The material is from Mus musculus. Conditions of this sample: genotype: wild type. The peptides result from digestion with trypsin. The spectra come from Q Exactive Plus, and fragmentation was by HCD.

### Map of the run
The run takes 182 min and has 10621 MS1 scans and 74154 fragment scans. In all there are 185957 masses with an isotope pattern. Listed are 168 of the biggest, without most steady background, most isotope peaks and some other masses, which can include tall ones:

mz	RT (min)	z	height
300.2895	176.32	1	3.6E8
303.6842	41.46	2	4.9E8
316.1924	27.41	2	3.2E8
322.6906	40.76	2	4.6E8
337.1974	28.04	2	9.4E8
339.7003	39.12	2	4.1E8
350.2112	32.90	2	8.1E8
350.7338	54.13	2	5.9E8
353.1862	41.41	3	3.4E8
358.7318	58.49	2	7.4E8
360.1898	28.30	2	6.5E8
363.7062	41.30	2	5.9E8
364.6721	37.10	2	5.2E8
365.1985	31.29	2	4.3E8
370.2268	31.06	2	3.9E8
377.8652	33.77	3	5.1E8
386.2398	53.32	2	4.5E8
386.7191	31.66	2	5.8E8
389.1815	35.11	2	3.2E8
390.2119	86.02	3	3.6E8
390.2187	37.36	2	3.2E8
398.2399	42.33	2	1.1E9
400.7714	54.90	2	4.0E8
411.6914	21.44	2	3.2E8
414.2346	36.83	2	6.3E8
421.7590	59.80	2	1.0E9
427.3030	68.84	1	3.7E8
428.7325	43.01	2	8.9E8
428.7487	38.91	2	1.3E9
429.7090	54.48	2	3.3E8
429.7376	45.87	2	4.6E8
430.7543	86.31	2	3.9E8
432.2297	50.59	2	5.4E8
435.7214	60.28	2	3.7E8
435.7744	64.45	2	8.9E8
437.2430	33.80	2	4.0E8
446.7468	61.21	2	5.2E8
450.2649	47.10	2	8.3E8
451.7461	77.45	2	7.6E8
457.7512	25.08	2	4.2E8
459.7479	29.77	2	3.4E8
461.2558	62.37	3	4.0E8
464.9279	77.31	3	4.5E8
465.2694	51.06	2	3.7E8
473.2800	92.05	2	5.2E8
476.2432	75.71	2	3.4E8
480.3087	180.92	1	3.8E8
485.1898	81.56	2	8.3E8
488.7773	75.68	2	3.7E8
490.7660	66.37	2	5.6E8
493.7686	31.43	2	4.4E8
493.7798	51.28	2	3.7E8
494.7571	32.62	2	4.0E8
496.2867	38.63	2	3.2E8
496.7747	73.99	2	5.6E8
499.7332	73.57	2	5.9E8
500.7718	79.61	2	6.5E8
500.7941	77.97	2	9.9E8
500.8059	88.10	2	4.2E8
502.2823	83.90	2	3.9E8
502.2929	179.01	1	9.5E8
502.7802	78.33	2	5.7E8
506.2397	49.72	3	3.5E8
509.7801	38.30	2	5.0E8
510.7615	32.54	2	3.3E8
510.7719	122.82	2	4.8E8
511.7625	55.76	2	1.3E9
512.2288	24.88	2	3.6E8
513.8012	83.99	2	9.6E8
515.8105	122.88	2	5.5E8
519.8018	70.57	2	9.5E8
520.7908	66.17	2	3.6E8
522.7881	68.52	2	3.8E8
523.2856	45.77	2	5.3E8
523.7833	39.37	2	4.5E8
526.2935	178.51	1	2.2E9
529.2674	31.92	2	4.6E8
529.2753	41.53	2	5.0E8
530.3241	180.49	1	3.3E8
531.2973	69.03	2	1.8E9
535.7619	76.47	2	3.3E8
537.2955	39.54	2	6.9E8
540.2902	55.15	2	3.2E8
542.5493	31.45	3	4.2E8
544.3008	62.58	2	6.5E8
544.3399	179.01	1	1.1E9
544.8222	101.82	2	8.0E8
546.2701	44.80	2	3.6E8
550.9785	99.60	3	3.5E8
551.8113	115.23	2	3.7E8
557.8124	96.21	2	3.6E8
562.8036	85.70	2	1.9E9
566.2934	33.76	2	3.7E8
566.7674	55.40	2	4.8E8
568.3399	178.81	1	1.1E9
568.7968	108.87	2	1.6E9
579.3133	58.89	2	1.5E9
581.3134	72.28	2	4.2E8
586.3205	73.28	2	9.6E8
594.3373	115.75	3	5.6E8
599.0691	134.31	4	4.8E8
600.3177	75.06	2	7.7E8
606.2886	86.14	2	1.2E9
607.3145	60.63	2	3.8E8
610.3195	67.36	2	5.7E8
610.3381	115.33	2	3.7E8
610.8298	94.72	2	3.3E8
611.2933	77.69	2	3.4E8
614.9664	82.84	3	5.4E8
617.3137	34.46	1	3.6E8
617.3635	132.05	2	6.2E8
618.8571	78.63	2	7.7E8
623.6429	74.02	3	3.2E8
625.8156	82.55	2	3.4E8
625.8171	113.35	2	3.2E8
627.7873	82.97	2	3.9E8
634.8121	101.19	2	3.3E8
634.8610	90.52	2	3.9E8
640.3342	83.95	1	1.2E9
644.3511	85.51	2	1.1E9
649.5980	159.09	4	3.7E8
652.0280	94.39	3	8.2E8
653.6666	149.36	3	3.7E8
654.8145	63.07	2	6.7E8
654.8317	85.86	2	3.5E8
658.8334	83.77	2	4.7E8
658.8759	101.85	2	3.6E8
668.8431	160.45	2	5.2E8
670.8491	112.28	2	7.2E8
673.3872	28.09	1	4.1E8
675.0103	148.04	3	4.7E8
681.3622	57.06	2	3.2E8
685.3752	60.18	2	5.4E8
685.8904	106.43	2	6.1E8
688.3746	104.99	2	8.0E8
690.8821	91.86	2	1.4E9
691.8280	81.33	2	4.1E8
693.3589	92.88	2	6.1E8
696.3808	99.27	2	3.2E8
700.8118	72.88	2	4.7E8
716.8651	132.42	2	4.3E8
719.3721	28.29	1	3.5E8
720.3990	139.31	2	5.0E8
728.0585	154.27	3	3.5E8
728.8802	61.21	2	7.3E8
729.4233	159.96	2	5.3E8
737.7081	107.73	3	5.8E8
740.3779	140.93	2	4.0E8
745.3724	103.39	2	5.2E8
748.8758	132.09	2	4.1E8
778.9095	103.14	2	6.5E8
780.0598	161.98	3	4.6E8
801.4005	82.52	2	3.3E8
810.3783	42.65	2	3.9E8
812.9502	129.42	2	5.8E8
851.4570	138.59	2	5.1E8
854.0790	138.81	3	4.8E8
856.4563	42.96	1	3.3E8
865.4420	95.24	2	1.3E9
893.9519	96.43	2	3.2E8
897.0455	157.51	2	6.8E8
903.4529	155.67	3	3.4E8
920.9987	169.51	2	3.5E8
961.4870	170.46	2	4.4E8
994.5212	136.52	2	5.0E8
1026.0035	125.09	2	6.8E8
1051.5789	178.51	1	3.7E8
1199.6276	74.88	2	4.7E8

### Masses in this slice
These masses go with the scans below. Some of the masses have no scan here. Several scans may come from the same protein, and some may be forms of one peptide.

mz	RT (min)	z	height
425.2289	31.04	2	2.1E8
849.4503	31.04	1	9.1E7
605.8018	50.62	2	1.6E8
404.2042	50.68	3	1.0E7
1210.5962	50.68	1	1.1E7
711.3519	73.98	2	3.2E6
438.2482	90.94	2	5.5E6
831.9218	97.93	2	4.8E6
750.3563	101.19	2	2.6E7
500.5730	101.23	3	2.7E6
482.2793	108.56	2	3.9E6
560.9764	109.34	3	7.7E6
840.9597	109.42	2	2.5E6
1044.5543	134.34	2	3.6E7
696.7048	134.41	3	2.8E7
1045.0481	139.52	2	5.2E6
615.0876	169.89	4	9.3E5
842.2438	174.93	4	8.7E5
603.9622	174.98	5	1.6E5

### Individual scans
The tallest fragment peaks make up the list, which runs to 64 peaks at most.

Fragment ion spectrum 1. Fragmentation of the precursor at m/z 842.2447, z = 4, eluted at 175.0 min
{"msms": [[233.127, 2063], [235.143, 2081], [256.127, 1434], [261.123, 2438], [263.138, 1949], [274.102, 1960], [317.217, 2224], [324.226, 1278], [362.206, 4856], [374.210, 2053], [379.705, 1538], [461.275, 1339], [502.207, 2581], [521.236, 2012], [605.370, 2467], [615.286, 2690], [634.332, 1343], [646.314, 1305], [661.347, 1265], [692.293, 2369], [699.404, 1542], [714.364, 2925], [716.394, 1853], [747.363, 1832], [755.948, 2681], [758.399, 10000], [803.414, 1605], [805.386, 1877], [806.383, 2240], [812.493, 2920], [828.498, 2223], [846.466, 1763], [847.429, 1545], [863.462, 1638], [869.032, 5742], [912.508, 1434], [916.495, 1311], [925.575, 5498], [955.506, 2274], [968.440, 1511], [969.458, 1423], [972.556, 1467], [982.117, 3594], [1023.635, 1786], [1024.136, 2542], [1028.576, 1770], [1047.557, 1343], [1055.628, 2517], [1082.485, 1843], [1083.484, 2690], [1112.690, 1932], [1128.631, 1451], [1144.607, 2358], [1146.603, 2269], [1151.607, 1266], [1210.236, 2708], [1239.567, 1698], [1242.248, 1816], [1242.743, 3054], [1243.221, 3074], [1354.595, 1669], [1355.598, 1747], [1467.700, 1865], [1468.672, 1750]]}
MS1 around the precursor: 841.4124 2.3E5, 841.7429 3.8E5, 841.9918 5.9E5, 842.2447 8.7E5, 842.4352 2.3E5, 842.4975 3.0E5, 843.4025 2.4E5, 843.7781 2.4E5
Top candidate: VVYVTATFPYIM(+15.99)LLILLIRGVTLPGASEGIK isolated at M+2
Assignment confidence: 90%
From: Sodium- and chloride-dependent GABA transporter 3 (Slc6a11, P31650)
What each peak is: 274.102 -> int SEG, 317.217 -> y3, 362.206 -> b3, 374.210 -> int IM(+15.99)L, 379.705 -> y8++, 461.275 -> b4, 661.347 -> y7, 699.404 -> y14++, 716.394 -> b7-H2O, 755.948 -> y15++, 758.399 -> y8, 812.493 -> y16++, 828.498 -> y23+++, 863.462 -> b8-H2O, 869.032 -> y17++, 925.575 -> y18++, 955.506 -> y10-NH3, 982.117 -> y19++, 1023.635 -> y20-CH4SO++, 1024.136 -> y20-CH4SO++ isotope, 1055.628 -> y20++, 1128.631 -> y12, 1210.236 -> y23-CH4SO++, 1242.248 -> y23++, 1242.743 -> y23++ isotope

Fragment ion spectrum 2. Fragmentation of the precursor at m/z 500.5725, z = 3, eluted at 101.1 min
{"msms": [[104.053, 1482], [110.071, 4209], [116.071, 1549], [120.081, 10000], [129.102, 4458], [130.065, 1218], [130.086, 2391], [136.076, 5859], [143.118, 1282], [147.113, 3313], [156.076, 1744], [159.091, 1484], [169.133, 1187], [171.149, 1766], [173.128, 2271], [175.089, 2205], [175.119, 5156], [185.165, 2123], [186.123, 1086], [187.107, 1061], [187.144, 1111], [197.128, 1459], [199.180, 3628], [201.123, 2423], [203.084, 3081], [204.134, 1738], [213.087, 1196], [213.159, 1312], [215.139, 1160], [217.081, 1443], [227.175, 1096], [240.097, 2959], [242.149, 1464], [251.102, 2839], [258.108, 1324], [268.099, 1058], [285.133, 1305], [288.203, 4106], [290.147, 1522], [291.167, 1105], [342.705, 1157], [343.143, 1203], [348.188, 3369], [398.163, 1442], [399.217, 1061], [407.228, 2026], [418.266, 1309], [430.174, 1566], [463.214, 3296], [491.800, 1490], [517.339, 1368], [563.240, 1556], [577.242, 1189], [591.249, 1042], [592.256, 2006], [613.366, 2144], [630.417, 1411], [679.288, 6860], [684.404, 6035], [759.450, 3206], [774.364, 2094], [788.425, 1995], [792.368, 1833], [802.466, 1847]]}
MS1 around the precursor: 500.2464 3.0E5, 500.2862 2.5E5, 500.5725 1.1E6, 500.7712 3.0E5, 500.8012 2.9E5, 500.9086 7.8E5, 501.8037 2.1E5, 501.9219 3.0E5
Top candidate: C(+57.02)TVSFLLSEDGSGK
Assignment confidence: 99%
From: Hexokinase-1 (Hk1, P17710)
What each peak is: 120.081 -> F immonium, 129.102 -> y1-H2O, 130.086 -> y1-NH3, 147.113 -> y1, 186.123 -> y2-H2O, 187.107 -> y2-NH3, 204.134 -> y2, 291.167 -> y3, 343.143 -> b3-H2O, 348.188 -> y4, 430.174 -> b4-H2O, 463.214 -> y5, 577.242 -> b5-H2O, 592.256 -> y6, 679.288 -> y7, 774.364 -> y8-H2O, 792.368 -> y8

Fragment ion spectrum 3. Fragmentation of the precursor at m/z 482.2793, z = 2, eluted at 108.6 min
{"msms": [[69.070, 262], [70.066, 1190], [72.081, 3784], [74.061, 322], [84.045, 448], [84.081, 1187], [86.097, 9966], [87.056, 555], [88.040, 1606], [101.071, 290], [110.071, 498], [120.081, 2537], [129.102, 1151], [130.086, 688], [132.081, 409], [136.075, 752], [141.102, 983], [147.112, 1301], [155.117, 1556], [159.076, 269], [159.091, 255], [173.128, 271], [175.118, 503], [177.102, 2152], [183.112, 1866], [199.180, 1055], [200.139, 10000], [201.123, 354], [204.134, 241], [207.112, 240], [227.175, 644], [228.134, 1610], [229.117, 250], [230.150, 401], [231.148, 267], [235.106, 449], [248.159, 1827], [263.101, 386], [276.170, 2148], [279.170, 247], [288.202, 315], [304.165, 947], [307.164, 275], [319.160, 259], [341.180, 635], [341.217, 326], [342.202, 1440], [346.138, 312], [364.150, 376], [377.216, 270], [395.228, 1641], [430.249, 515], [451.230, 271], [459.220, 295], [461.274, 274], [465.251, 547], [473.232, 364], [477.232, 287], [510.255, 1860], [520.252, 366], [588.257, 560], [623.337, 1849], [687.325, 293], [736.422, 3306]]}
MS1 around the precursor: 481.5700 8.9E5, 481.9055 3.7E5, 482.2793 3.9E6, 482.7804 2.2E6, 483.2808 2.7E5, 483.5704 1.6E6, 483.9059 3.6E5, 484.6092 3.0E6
Top candidate: NILIDFTK
Assignment confidence: 99%
From: Hexokinase-1 (Hk1, P17710) (or a close relative)
What each peak is: 74.061 -> T immonium, 84.081 -> K-NH3 immonium, 86.097 -> L/I immonium, 87.056 -> a1, 88.040 -> D immonium, 120.081 -> F immonium, 129.102 -> y1-H2O, 130.086 -> y1-NH3, 147.112 -> y1, 199.180 -> int IL-CO, 200.139 -> a2, 201.123 -> int ID-CO, 227.175 -> int IL, 228.134 -> b2, 229.117 -> int ID, 230.150 -> y2-H2O, 235.106 -> int DF-CO, 248.159 -> y2, 263.101 -> int DF, 341.217 -> b3, 342.202 -> int LID, 346.138 -> int DFT-H2O, 364.150 -> int DFT, 377.216 -> y3-H2O, 395.228 -> y3, 477.232 -> int IDFT, 510.255 -> y4, 623.337 -> y5, 736.422 -> y6

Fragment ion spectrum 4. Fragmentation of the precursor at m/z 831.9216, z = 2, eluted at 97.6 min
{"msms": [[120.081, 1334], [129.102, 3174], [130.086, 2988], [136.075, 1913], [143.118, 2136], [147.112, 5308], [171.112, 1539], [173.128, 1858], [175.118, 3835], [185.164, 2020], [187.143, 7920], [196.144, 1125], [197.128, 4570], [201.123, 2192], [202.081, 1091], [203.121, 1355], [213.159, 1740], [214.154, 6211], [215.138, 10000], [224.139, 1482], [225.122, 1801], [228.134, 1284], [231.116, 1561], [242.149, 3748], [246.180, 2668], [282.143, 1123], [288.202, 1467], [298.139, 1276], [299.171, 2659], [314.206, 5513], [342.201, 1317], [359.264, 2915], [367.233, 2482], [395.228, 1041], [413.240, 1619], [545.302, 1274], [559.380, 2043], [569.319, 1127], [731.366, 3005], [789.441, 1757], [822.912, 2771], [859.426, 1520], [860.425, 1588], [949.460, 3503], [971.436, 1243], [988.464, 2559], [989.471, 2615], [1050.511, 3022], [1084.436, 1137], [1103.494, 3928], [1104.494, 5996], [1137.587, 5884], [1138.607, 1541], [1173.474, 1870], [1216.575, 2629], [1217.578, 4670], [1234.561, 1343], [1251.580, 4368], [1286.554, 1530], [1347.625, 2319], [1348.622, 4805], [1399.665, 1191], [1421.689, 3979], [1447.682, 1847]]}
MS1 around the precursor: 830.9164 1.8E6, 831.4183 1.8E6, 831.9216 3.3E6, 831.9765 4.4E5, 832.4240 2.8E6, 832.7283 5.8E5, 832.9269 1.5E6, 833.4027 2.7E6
Top candidate: QLGLNSTC(+57.02)DDSILVK
Assignment confidence: 99%
From: Hexokinase-1 (Hk1, P17710)
What each peak is: 129.102 -> y1-H2O, 130.086 -> y1-NH3, 147.112 -> y1, 214.154 -> a2, 224.139 -> b2-H2O, 225.122 -> b2-NH3, 242.149 -> b2, 246.180 -> y2, 282.143 -> b3-NH3, 299.171 -> b3, 314.206 -> int SIL, 359.264 -> y3, 559.380 -> y5, 822.912 -> precursor-H2O++, 949.460 -> y8, 1050.511 -> y9, 1173.474 -> b11-H2O, 1234.561 -> y11-NH3, 1251.580 -> y11, 1286.554 -> b12-H2O, 1421.689 -> y13

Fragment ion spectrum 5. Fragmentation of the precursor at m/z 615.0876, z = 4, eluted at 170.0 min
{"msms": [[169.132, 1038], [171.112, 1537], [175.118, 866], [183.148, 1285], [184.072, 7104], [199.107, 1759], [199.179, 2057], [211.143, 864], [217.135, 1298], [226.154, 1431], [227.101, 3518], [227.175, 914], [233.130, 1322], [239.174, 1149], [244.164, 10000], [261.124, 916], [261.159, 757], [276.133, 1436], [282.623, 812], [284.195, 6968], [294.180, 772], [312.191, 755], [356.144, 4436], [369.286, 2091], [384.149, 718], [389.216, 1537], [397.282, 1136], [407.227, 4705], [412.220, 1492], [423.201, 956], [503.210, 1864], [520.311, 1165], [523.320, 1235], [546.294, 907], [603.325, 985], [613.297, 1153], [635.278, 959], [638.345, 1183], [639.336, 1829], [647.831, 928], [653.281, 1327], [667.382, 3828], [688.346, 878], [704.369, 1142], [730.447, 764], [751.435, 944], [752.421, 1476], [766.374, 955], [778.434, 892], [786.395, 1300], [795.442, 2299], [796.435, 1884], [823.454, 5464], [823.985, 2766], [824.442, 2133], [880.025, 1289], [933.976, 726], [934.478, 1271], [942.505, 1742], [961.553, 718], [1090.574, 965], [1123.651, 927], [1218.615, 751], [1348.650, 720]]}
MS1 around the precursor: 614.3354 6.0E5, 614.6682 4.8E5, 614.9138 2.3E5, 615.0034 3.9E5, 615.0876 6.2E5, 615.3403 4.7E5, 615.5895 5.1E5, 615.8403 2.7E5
Top candidate: M(+15.99)ISGMYLGEIVRNILIDFTKK
Assignment confidence: 55%
Lower-ranked matches: MISGM(+15.99)YLGEIVRNILIDFTKK (30%)
From: Hexokinase-1 (Hk1, P17710)
What each peak is (best match): 233.130 -> a2, 261.124 -> b2, 523.320 -> y4, 635.278 -> b6-CH4SO, 638.345 -> y5, 730.447 -> y12++, 751.435 -> y6, 880.025 -> y15++, 961.553 -> y16++, 1090.574 -> y19-NH3++, 1348.650 -> b12-H2O
Likely co-fragmented peptide: LGLIPEEFFQFLYPK/3 at m/z 614.34, with 171.112 -> b2, 244.164 -> y2, 284.195 -> b3, 407.227 -> y3, 520.311 -> y4, 942.505 -> y7, 1218.615 -> y9

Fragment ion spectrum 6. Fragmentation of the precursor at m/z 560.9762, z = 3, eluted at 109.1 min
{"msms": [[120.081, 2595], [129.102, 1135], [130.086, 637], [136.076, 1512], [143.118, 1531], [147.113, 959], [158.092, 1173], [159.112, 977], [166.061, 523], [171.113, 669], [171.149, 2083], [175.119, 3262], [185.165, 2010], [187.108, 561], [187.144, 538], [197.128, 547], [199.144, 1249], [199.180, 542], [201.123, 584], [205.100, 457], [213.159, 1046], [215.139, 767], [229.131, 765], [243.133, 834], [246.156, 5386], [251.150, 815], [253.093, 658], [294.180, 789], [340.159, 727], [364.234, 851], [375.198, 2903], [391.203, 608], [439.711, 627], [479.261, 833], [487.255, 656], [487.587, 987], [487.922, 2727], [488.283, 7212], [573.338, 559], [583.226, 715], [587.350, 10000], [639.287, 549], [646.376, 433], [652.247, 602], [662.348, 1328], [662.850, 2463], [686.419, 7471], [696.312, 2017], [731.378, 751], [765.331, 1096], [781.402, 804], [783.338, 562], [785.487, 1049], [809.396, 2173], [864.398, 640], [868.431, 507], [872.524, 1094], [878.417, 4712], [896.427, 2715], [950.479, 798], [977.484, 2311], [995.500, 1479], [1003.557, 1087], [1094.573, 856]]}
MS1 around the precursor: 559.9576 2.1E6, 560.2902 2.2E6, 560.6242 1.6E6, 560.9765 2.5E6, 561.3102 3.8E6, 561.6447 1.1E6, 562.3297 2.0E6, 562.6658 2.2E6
Top candidate: LLHDC(+57.02)GLSVVVLEAR
Assignment confidence: 99%
From: Amine oxidase [flavin-containing] B (Maob, Q8BW75)
What each peak is: 143.118 -> int GL-CO, 158.092 -> y1-NH3, 159.112 -> int SV-CO, 171.113 -> int GL, 171.149 -> int VV-CO, 175.119 -> y1, 185.165 -> int VL-CO, 187.108 -> int SV, 199.144 -> int VV, 199.180 -> a2, 201.123 -> int LS, 213.159 -> int VL, 215.139 -> int LE-CO, 229.131 -> y2-NH3, 243.133 -> int LE, 246.156 -> y2, 251.150 -> int LH, 253.093 -> int HD, 294.180 -> y5++, 364.234 -> b3, 375.198 -> y3, 439.711 -> b8-H2O++, 479.261 -> b4, 488.283 -> y4, 587.350 -> y5, 639.287 -> b5, 686.419 -> y6, 696.312 -> b6, 781.402 -> a7, 785.487 -> y7, 809.396 -> b7, 868.431 -> a8, 872.524 -> y8, 878.417 -> b8-H2O, 896.427 -> b8, 977.484 -> b9-H2O, 995.500 -> b9, 1094.573 -> b10

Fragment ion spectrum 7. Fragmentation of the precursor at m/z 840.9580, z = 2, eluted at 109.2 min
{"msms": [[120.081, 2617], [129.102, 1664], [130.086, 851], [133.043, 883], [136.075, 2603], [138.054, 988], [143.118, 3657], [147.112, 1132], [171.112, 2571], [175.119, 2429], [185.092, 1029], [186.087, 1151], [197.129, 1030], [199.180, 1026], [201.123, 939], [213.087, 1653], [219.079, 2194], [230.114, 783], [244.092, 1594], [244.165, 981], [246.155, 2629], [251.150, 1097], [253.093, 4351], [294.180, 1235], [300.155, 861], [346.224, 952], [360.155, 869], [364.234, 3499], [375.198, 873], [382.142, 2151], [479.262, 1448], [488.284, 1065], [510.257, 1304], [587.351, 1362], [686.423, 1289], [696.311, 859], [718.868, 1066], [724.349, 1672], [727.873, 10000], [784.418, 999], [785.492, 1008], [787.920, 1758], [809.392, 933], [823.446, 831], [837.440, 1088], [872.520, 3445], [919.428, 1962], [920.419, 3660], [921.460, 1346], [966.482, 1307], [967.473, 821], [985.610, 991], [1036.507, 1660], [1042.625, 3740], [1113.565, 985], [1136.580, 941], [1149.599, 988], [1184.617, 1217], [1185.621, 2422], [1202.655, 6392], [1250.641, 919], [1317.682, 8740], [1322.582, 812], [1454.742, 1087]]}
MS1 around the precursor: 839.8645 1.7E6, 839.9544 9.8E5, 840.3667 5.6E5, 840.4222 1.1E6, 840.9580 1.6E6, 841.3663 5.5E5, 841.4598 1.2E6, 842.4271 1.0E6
Same neutral mass as scan 6, at another charge and at about the same time. The peaks in common include scan 6's y1, y2, y3, y4, y5, y6, y7 and y8.
Top candidate: LLHDC(+57.02)GLSVVVLEAR
Assignment confidence: 99%
From: Amine oxidase [flavin-containing] B (Maob, Q8BW75)
What each peak is: 133.043 -> C(cam) immonium, 143.118 -> int GL-CO, 171.112 -> int GL, 175.119 -> y1, 199.180 -> a2, 201.123 -> int LS, 246.155 -> y2, 251.150 -> int LH, 253.093 -> int HD, 346.224 -> b3-H2O, 364.234 -> b3, 375.198 -> y3, 479.262 -> b4, 488.284 -> y4, 587.351 -> y5, 686.423 -> y6, 696.311 -> b6, 718.868 -> y13-H2O++, 727.873 -> y13++, 784.418 -> y14++, 785.492 -> y7, 809.392 -> b7, 872.520 -> y8, 985.610 -> y9, 1042.625 -> y10, 1185.621 -> y11-NH3, 1202.655 -> y11, 1317.682 -> y12, 1454.742 -> y13

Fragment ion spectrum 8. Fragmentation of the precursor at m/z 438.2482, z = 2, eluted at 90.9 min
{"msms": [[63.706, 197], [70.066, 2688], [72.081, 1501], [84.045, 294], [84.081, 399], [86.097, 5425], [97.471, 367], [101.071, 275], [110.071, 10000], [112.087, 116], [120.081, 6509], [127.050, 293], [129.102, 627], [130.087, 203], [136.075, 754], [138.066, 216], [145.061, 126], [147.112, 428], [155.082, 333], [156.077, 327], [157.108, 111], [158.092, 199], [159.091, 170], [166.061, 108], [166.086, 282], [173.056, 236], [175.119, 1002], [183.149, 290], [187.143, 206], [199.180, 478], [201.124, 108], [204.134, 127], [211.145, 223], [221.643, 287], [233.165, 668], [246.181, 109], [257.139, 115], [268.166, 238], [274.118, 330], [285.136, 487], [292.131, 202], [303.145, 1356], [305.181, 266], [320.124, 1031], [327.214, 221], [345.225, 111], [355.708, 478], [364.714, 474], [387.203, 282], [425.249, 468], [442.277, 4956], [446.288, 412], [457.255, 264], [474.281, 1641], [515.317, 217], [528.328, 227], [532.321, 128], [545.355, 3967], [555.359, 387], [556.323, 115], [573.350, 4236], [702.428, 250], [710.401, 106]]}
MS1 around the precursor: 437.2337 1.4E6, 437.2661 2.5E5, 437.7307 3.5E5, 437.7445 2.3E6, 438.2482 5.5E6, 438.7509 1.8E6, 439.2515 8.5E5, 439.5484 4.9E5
Top candidate: RGLFVHF
Assignment confidence: 95%
From: Amine oxidase [flavin-containing] B (Maob, Q8BW75)
What each peak is: 72.081 -> V immonium, 86.097 -> L/I immonium, 110.071 -> H immonium, 112.087 -> R-NH3 immonium, 120.081 -> F immonium, 166.086 -> y1, 285.136 -> y2-H2O, 303.145 -> y2, 327.214 -> b3, 355.708 -> b6++, 446.288 -> a4, 457.255 -> b4-NH3, 474.281 -> b4, 545.355 -> a5, 556.323 -> b5-NH3, 573.350 -> b5
Likely co-fragmented peptide: GDFIPGLR/2 at m/z 437.74, with 173.056 -> b2, 175.119 -> y1, 320.124 -> b3, 345.225 -> y3, 442.277 -> y4, 555.359 -> y5, 702.428 -> y6

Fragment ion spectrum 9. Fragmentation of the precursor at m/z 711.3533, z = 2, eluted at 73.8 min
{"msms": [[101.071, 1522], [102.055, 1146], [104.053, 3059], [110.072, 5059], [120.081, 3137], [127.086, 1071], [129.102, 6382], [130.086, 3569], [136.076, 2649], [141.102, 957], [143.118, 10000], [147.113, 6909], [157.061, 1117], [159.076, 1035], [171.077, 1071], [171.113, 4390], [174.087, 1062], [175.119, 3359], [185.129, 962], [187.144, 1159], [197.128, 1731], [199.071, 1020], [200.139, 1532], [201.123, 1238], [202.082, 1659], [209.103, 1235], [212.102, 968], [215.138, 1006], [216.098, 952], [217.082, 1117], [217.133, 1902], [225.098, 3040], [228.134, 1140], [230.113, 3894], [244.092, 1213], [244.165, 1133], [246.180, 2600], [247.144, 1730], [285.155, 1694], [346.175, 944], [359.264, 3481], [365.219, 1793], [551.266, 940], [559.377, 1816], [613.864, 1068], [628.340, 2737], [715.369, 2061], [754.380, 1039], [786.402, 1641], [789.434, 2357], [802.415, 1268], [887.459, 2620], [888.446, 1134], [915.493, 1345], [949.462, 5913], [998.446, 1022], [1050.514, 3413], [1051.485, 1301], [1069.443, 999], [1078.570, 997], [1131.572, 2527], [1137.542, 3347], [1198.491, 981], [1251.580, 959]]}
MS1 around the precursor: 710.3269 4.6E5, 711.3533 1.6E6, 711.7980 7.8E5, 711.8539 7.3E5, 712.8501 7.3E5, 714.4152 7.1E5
Compared with scan 4, the neutral mass is about 241.14 Da lighter. Shared peaks include scan 4's y1, y2, y3, y5, y8, y9 and y11.
Top candidate: GLNSTC(+57.02)DDSILVK
Assignment confidence: 99%
From: Hexokinase-1 (Hk1, P17710)
What each peak is: 129.102 -> y1-H2O, 130.086 -> y1-NH3, 143.118 -> a2, 147.113 -> y1, 171.113 -> b2, 246.180 -> y2, 285.155 -> b3, 359.264 -> y3, 559.377 -> y5, 789.434 -> y7, 949.462 -> y8, 1050.514 -> y9, 1137.542 -> y10, 1251.580 -> y11

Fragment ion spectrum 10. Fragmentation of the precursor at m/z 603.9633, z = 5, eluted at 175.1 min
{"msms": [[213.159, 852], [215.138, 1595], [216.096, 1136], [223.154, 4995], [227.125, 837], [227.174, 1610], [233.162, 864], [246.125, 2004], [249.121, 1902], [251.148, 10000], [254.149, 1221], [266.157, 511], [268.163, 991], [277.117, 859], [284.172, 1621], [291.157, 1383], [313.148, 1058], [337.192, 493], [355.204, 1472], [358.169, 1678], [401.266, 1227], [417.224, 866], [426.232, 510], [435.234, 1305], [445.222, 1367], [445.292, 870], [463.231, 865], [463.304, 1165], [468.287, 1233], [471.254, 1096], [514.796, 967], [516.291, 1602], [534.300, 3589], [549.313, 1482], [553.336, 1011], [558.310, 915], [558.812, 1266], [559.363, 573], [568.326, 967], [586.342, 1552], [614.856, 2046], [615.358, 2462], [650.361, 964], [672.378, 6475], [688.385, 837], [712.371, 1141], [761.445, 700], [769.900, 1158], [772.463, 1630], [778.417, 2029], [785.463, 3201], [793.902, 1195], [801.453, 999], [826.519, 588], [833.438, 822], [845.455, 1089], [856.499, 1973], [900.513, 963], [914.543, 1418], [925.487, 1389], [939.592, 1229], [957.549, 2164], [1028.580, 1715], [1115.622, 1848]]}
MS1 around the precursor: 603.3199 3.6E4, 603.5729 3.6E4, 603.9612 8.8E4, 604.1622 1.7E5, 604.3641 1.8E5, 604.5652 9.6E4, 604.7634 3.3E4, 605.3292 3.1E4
Top candidate: HLPSVPGLLKLFGLTTILSATALGFLAHK
Assignment confidence: 99%
From: Amine oxidase [flavin-containing] B (Maob, Q8BW75)
What each peak is: 215.138 -> int LT, 223.154 -> a2, 227.174 -> int LL, 251.148 -> b2, 254.149 -> int VPG, 266.157 -> y2-H2O, 268.163 -> int PGL, 284.172 -> y2, 355.204 -> y3, 417.224 -> b4-H2O, 435.234 -> b4, 468.287 -> y4, 514.796 -> y10++, 516.291 -> b5-H2O, 534.300 -> b5, 549.313 -> y11-H2O++, 558.310 -> y11++, 558.812 -> y11++ isotope, 614.856 -> y12++, 615.358 -> y5, 672.378 -> y6, 688.385 -> b7, 785.463 -> y7, 801.453 -> b8, 856.499 -> y8, 914.543 -> b9, 957.549 -> y9, 1028.580 -> y10, 1115.622 -> y11

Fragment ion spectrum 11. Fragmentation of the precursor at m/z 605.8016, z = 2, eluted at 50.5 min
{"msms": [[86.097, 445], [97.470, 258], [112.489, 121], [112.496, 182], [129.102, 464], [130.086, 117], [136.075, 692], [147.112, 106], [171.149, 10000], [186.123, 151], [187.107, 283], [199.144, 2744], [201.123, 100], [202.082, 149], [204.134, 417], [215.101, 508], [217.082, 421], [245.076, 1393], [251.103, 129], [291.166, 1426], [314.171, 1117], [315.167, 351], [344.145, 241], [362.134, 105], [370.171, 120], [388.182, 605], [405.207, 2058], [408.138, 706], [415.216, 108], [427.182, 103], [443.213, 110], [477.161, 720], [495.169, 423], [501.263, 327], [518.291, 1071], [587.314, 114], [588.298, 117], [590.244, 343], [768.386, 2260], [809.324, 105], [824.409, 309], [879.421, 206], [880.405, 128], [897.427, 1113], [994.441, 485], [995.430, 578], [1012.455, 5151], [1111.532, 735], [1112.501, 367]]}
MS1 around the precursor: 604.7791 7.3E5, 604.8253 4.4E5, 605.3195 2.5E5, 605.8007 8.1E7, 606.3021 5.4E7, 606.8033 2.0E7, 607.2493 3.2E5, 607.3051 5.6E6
Top candidate: VVDEYSLNSGK
Assignment confidence: 99%
From: Hexokinase-1 (Hk1, P17710)
What each peak is: 86.097 -> L/I immonium, 129.102 -> y1-H2O, 130.086 -> y1-NH3, 136.075 -> Y immonium, 147.112 -> y1, 171.149 -> a2, 186.123 -> y2-H2O, 187.107 -> y2-NH3, 199.144 -> b2, 201.123 -> int SL, 202.082 -> int NS, 204.134 -> y2, 215.101 -> int VD, 217.082 -> int DE-CO, 245.076 -> int DE, 251.103 -> int YS, 291.166 -> y3, 314.171 -> b3, 315.167 -> int SLN, 344.145 -> int VDE, 388.182 -> y4-NH3, 405.207 -> y4, 408.138 -> int DEY, 415.216 -> a4, 443.213 -> b4, 495.169 -> int DEYS, 501.263 -> y5-NH3, 518.291 -> y5, 587.314 -> y6-H2O, 588.298 -> y6-NH3, 768.386 -> y7, 879.421 -> y8-H2O, 880.405 -> y8-NH3, 897.427 -> y8, 994.441 -> y9-H2O, 995.430 -> y9-NH3, 1012.455 -> y9, 1111.532 -> y10

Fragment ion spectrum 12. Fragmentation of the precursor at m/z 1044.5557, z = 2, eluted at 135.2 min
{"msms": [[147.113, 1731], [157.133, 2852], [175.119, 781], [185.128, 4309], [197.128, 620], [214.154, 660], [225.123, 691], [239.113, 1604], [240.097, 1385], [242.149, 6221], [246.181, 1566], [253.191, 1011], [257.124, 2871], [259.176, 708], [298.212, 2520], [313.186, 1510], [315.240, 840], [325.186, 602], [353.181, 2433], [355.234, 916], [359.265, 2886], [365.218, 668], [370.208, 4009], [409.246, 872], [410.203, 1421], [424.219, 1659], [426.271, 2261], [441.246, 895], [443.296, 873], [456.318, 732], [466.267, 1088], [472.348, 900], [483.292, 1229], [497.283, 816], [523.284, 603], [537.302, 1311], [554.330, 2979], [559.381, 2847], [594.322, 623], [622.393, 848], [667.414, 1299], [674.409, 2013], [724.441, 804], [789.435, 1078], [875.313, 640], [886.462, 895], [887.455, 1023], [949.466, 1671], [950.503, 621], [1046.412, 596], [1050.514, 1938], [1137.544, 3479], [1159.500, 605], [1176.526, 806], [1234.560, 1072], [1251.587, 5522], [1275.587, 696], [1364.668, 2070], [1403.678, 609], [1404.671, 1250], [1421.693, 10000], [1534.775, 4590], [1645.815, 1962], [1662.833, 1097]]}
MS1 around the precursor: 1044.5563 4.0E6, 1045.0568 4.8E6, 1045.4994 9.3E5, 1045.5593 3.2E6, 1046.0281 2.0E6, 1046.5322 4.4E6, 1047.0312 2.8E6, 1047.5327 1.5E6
Compared with scan 4, this peptide measures about 425.27 Da heavier. Shared peaks include that scan's y1, y2, y3, y5, y8, y9, y11 and y13. Moved by the same mass: that scan's b2 to 667.414 (b6 here), b3 to 724.441 (b7 here).
Top candidate: AILQQLGLNSTC(+57.02)DDSILVK
Assignment confidence: 99%
From: Hexokinase-1 (Hk1, P17710)
What each peak is: 147.113 -> y1, 157.133 -> a2, 185.128 -> b2, 214.154 -> int LQ-CO, 242.149 -> int LQ, 246.181 -> y2, 257.124 -> int QQ, 298.212 -> b3, 355.234 -> int ILQ, 359.265 -> y3, 370.208 -> int LQQ, 409.246 -> b4-NH3, 426.271 -> b4, 472.348 -> y4, 483.292 -> int ILQQ, 537.302 -> b5-NH3, 554.330 -> b5, 559.381 -> y5, 667.414 -> b6, 674.409 -> y6, 724.441 -> b7, 789.435 -> y7, 949.466 -> y8, 1050.514 -> y9, 1137.544 -> y10, 1234.560 -> y11-NH3, 1251.587 -> y11, 1364.668 -> y12, 1403.678 -> y13-H2O, 1404.671 -> y13-NH3, 1421.693 -> y13, 1534.775 -> y14, 1645.815 -> y15-NH3, 1662.833 -> y15

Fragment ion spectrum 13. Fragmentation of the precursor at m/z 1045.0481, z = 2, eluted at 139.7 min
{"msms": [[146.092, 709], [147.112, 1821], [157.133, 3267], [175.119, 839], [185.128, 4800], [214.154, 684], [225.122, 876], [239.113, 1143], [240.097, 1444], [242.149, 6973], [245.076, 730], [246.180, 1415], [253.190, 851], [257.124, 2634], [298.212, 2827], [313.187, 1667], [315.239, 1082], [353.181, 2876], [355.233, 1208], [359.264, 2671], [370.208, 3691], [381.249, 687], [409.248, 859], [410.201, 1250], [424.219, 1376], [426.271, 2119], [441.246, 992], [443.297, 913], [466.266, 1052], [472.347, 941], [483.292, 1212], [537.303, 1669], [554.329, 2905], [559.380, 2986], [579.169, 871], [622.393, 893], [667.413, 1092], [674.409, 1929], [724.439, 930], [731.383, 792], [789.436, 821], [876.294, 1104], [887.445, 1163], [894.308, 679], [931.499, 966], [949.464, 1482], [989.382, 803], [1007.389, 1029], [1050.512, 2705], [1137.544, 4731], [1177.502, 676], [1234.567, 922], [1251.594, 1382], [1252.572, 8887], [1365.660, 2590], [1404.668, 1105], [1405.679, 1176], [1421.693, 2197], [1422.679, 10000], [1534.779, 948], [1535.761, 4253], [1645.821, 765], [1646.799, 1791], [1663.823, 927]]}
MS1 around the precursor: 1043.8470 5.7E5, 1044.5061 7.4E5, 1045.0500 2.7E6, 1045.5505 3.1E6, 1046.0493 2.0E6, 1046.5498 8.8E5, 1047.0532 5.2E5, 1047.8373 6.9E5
Against scan 12, the neutral mass is about 0.98 Da heavier. The peaks in common include scan 12's y3, y4, y5, y6, y7, y8, y9 and y10. Shifted by that mass: scan 12's y11 to 1252.572, y12 to 1365.660, y13 to 1422.679, y14 to 1535.761, y15 to 1663.823.
Top candidate: AILQQLGLN(+0.98)STC(+57.02)DDSILVK
Assignment confidence: 98%
From: Hexokinase-1 (Hk1, P17710)
What each peak is: 147.112 -> y1, 157.133 -> a2, 185.128 -> b2, 214.154 -> int LQ-CO, 242.149 -> int LQ, 246.180 -> y2, 257.124 -> int QQ, 298.212 -> b3, 355.233 -> int ILQ, 359.264 -> y3, 370.208 -> int LQQ, 409.248 -> b4-NH3, 426.271 -> b4, 472.347 -> y4, 483.292 -> int ILQQ, 537.303 -> b5-NH3, 554.329 -> b5, 559.380 -> y5, 667.413 -> b6, 674.409 -> y6, 724.439 -> b7, 789.436 -> y7, 887.445 -> y16-H2O++, 949.464 -> y8, 1050.512 -> y9, 1137.544 -> y10, 1234.567 -> y11-H2O, 1252.572 -> y11, 1365.660 -> y12, 1404.668 -> y13-H2O, 1405.679 -> y13-H2O isotope, 1422.679 -> y13, 1535.761 -> y14, 1645.821 -> y15-H2O, 1646.799 -> y15-NH3, 1663.823 -> y15

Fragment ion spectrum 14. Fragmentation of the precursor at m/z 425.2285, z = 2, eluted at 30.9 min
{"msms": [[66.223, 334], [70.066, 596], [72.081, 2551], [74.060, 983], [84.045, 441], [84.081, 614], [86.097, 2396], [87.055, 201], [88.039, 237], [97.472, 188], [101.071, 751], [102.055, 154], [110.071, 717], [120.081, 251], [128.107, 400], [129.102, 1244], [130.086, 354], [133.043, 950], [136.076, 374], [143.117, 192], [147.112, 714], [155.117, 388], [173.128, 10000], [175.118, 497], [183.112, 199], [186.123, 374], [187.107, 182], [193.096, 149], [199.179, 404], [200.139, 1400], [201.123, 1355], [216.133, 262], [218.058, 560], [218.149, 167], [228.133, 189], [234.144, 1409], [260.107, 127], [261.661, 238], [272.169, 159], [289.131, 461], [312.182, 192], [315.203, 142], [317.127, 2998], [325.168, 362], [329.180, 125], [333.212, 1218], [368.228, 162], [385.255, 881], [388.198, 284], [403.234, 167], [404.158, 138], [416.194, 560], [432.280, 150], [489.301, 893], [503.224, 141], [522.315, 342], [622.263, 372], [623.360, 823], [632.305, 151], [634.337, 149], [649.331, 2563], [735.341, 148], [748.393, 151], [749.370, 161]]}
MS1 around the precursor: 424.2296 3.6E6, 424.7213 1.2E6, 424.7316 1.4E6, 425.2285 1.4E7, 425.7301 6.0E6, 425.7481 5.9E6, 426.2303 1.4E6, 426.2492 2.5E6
Top candidate: TVC(+57.02)GVVSK
Assignment confidence: 99%
From: Hexokinase-1 (Hk1, P17710)
What each peak is: 72.081 -> V immonium, 74.060 -> a1, 84.081 -> K-NH3 immonium, 129.102 -> y1-H2O, 130.086 -> y1-NH3, 133.043 -> C(cam) immonium, 147.112 -> y1, 173.128 -> a2, 183.112 -> b2-H2O, 187.107 -> int VS, 201.123 -> b2, 216.133 -> y2-H2O, 218.058 -> int C(+57.02)G, 234.144 -> y2, 260.107 -> int VC(+57.02), 315.203 -> y3-H2O, 317.127 -> int VC(+57.02)G, 325.168 -> y6++, 333.212 -> y3, 416.194 -> int VC(+57.02)GV, 432.280 -> y4, 489.301 -> y5, 632.305 -> y6-NH3, 649.331 -> y6, 748.393 -> y7

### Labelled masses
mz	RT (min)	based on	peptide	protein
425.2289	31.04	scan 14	TVC(+57.02)GVVSK	Hk1
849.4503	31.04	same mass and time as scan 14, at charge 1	TVC(+57.02)GVVSK	Hk1
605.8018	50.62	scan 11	VVDEYSLNSGK	Hk1
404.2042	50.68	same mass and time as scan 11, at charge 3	VVDEYSLNSGK	Hk1
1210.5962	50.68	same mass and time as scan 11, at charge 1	VVDEYSLNSGK	Hk1
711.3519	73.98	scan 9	GLNSTC(+57.02)DDSILVK	Hk1
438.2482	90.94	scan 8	RGLFVHF	Maob
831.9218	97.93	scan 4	QLGLNSTC(+57.02)DDSILVK	Hk1
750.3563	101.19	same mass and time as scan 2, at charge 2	C(+57.02)TVSFLLSEDGSGK	Hk1
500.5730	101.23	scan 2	C(+57.02)TVSFLLSEDGSGK	Hk1
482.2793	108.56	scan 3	NILIDFTK	Hk1 (or a close relative)
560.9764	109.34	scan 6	LLHDC(+57.02)GLSVVVLEAR	Maob
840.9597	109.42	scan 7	LLHDC(+57.02)GLSVVVLEAR	Maob
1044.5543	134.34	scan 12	AILQQLGLNSTC(+57.02)DDSILVK	Hk1
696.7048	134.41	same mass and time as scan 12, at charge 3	AILQQLGLNSTC(+57.02)DDSILVK	Hk1
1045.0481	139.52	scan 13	AILQQLGLN(+0.98)STC(+57.02)DDSILVK	Hk1
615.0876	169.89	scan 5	M(+15.99)ISGMYLGEIVRNILIDFTKK (site uncertain)	Hk1
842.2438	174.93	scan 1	VVYVTATFPYIM(+15.99)LLILLIRGVTLPGASEGIK isolated at M+2	Slc6a11
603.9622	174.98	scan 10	HLPSVPGLLKLFGLTTILSATALGFLAHK	Maob

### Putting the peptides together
- Scans 2, 3, 4, 5, 9, 11, 12, 13 and 14: 8 peptides of Hexokinase-1 (Hk1, P17710). These scans cover residues 784-794, 800-820, 858-884 and 942-955 of its 974 residues. 1 of the peptides could also come from a close relative.
- Scans 6, 7, 8 and 10: 3 peptides of Amine oxidase [flavin-containing] B (Maob, Q8BW75). These scans cover residues 22-36 and 485-520 of its 520 residues.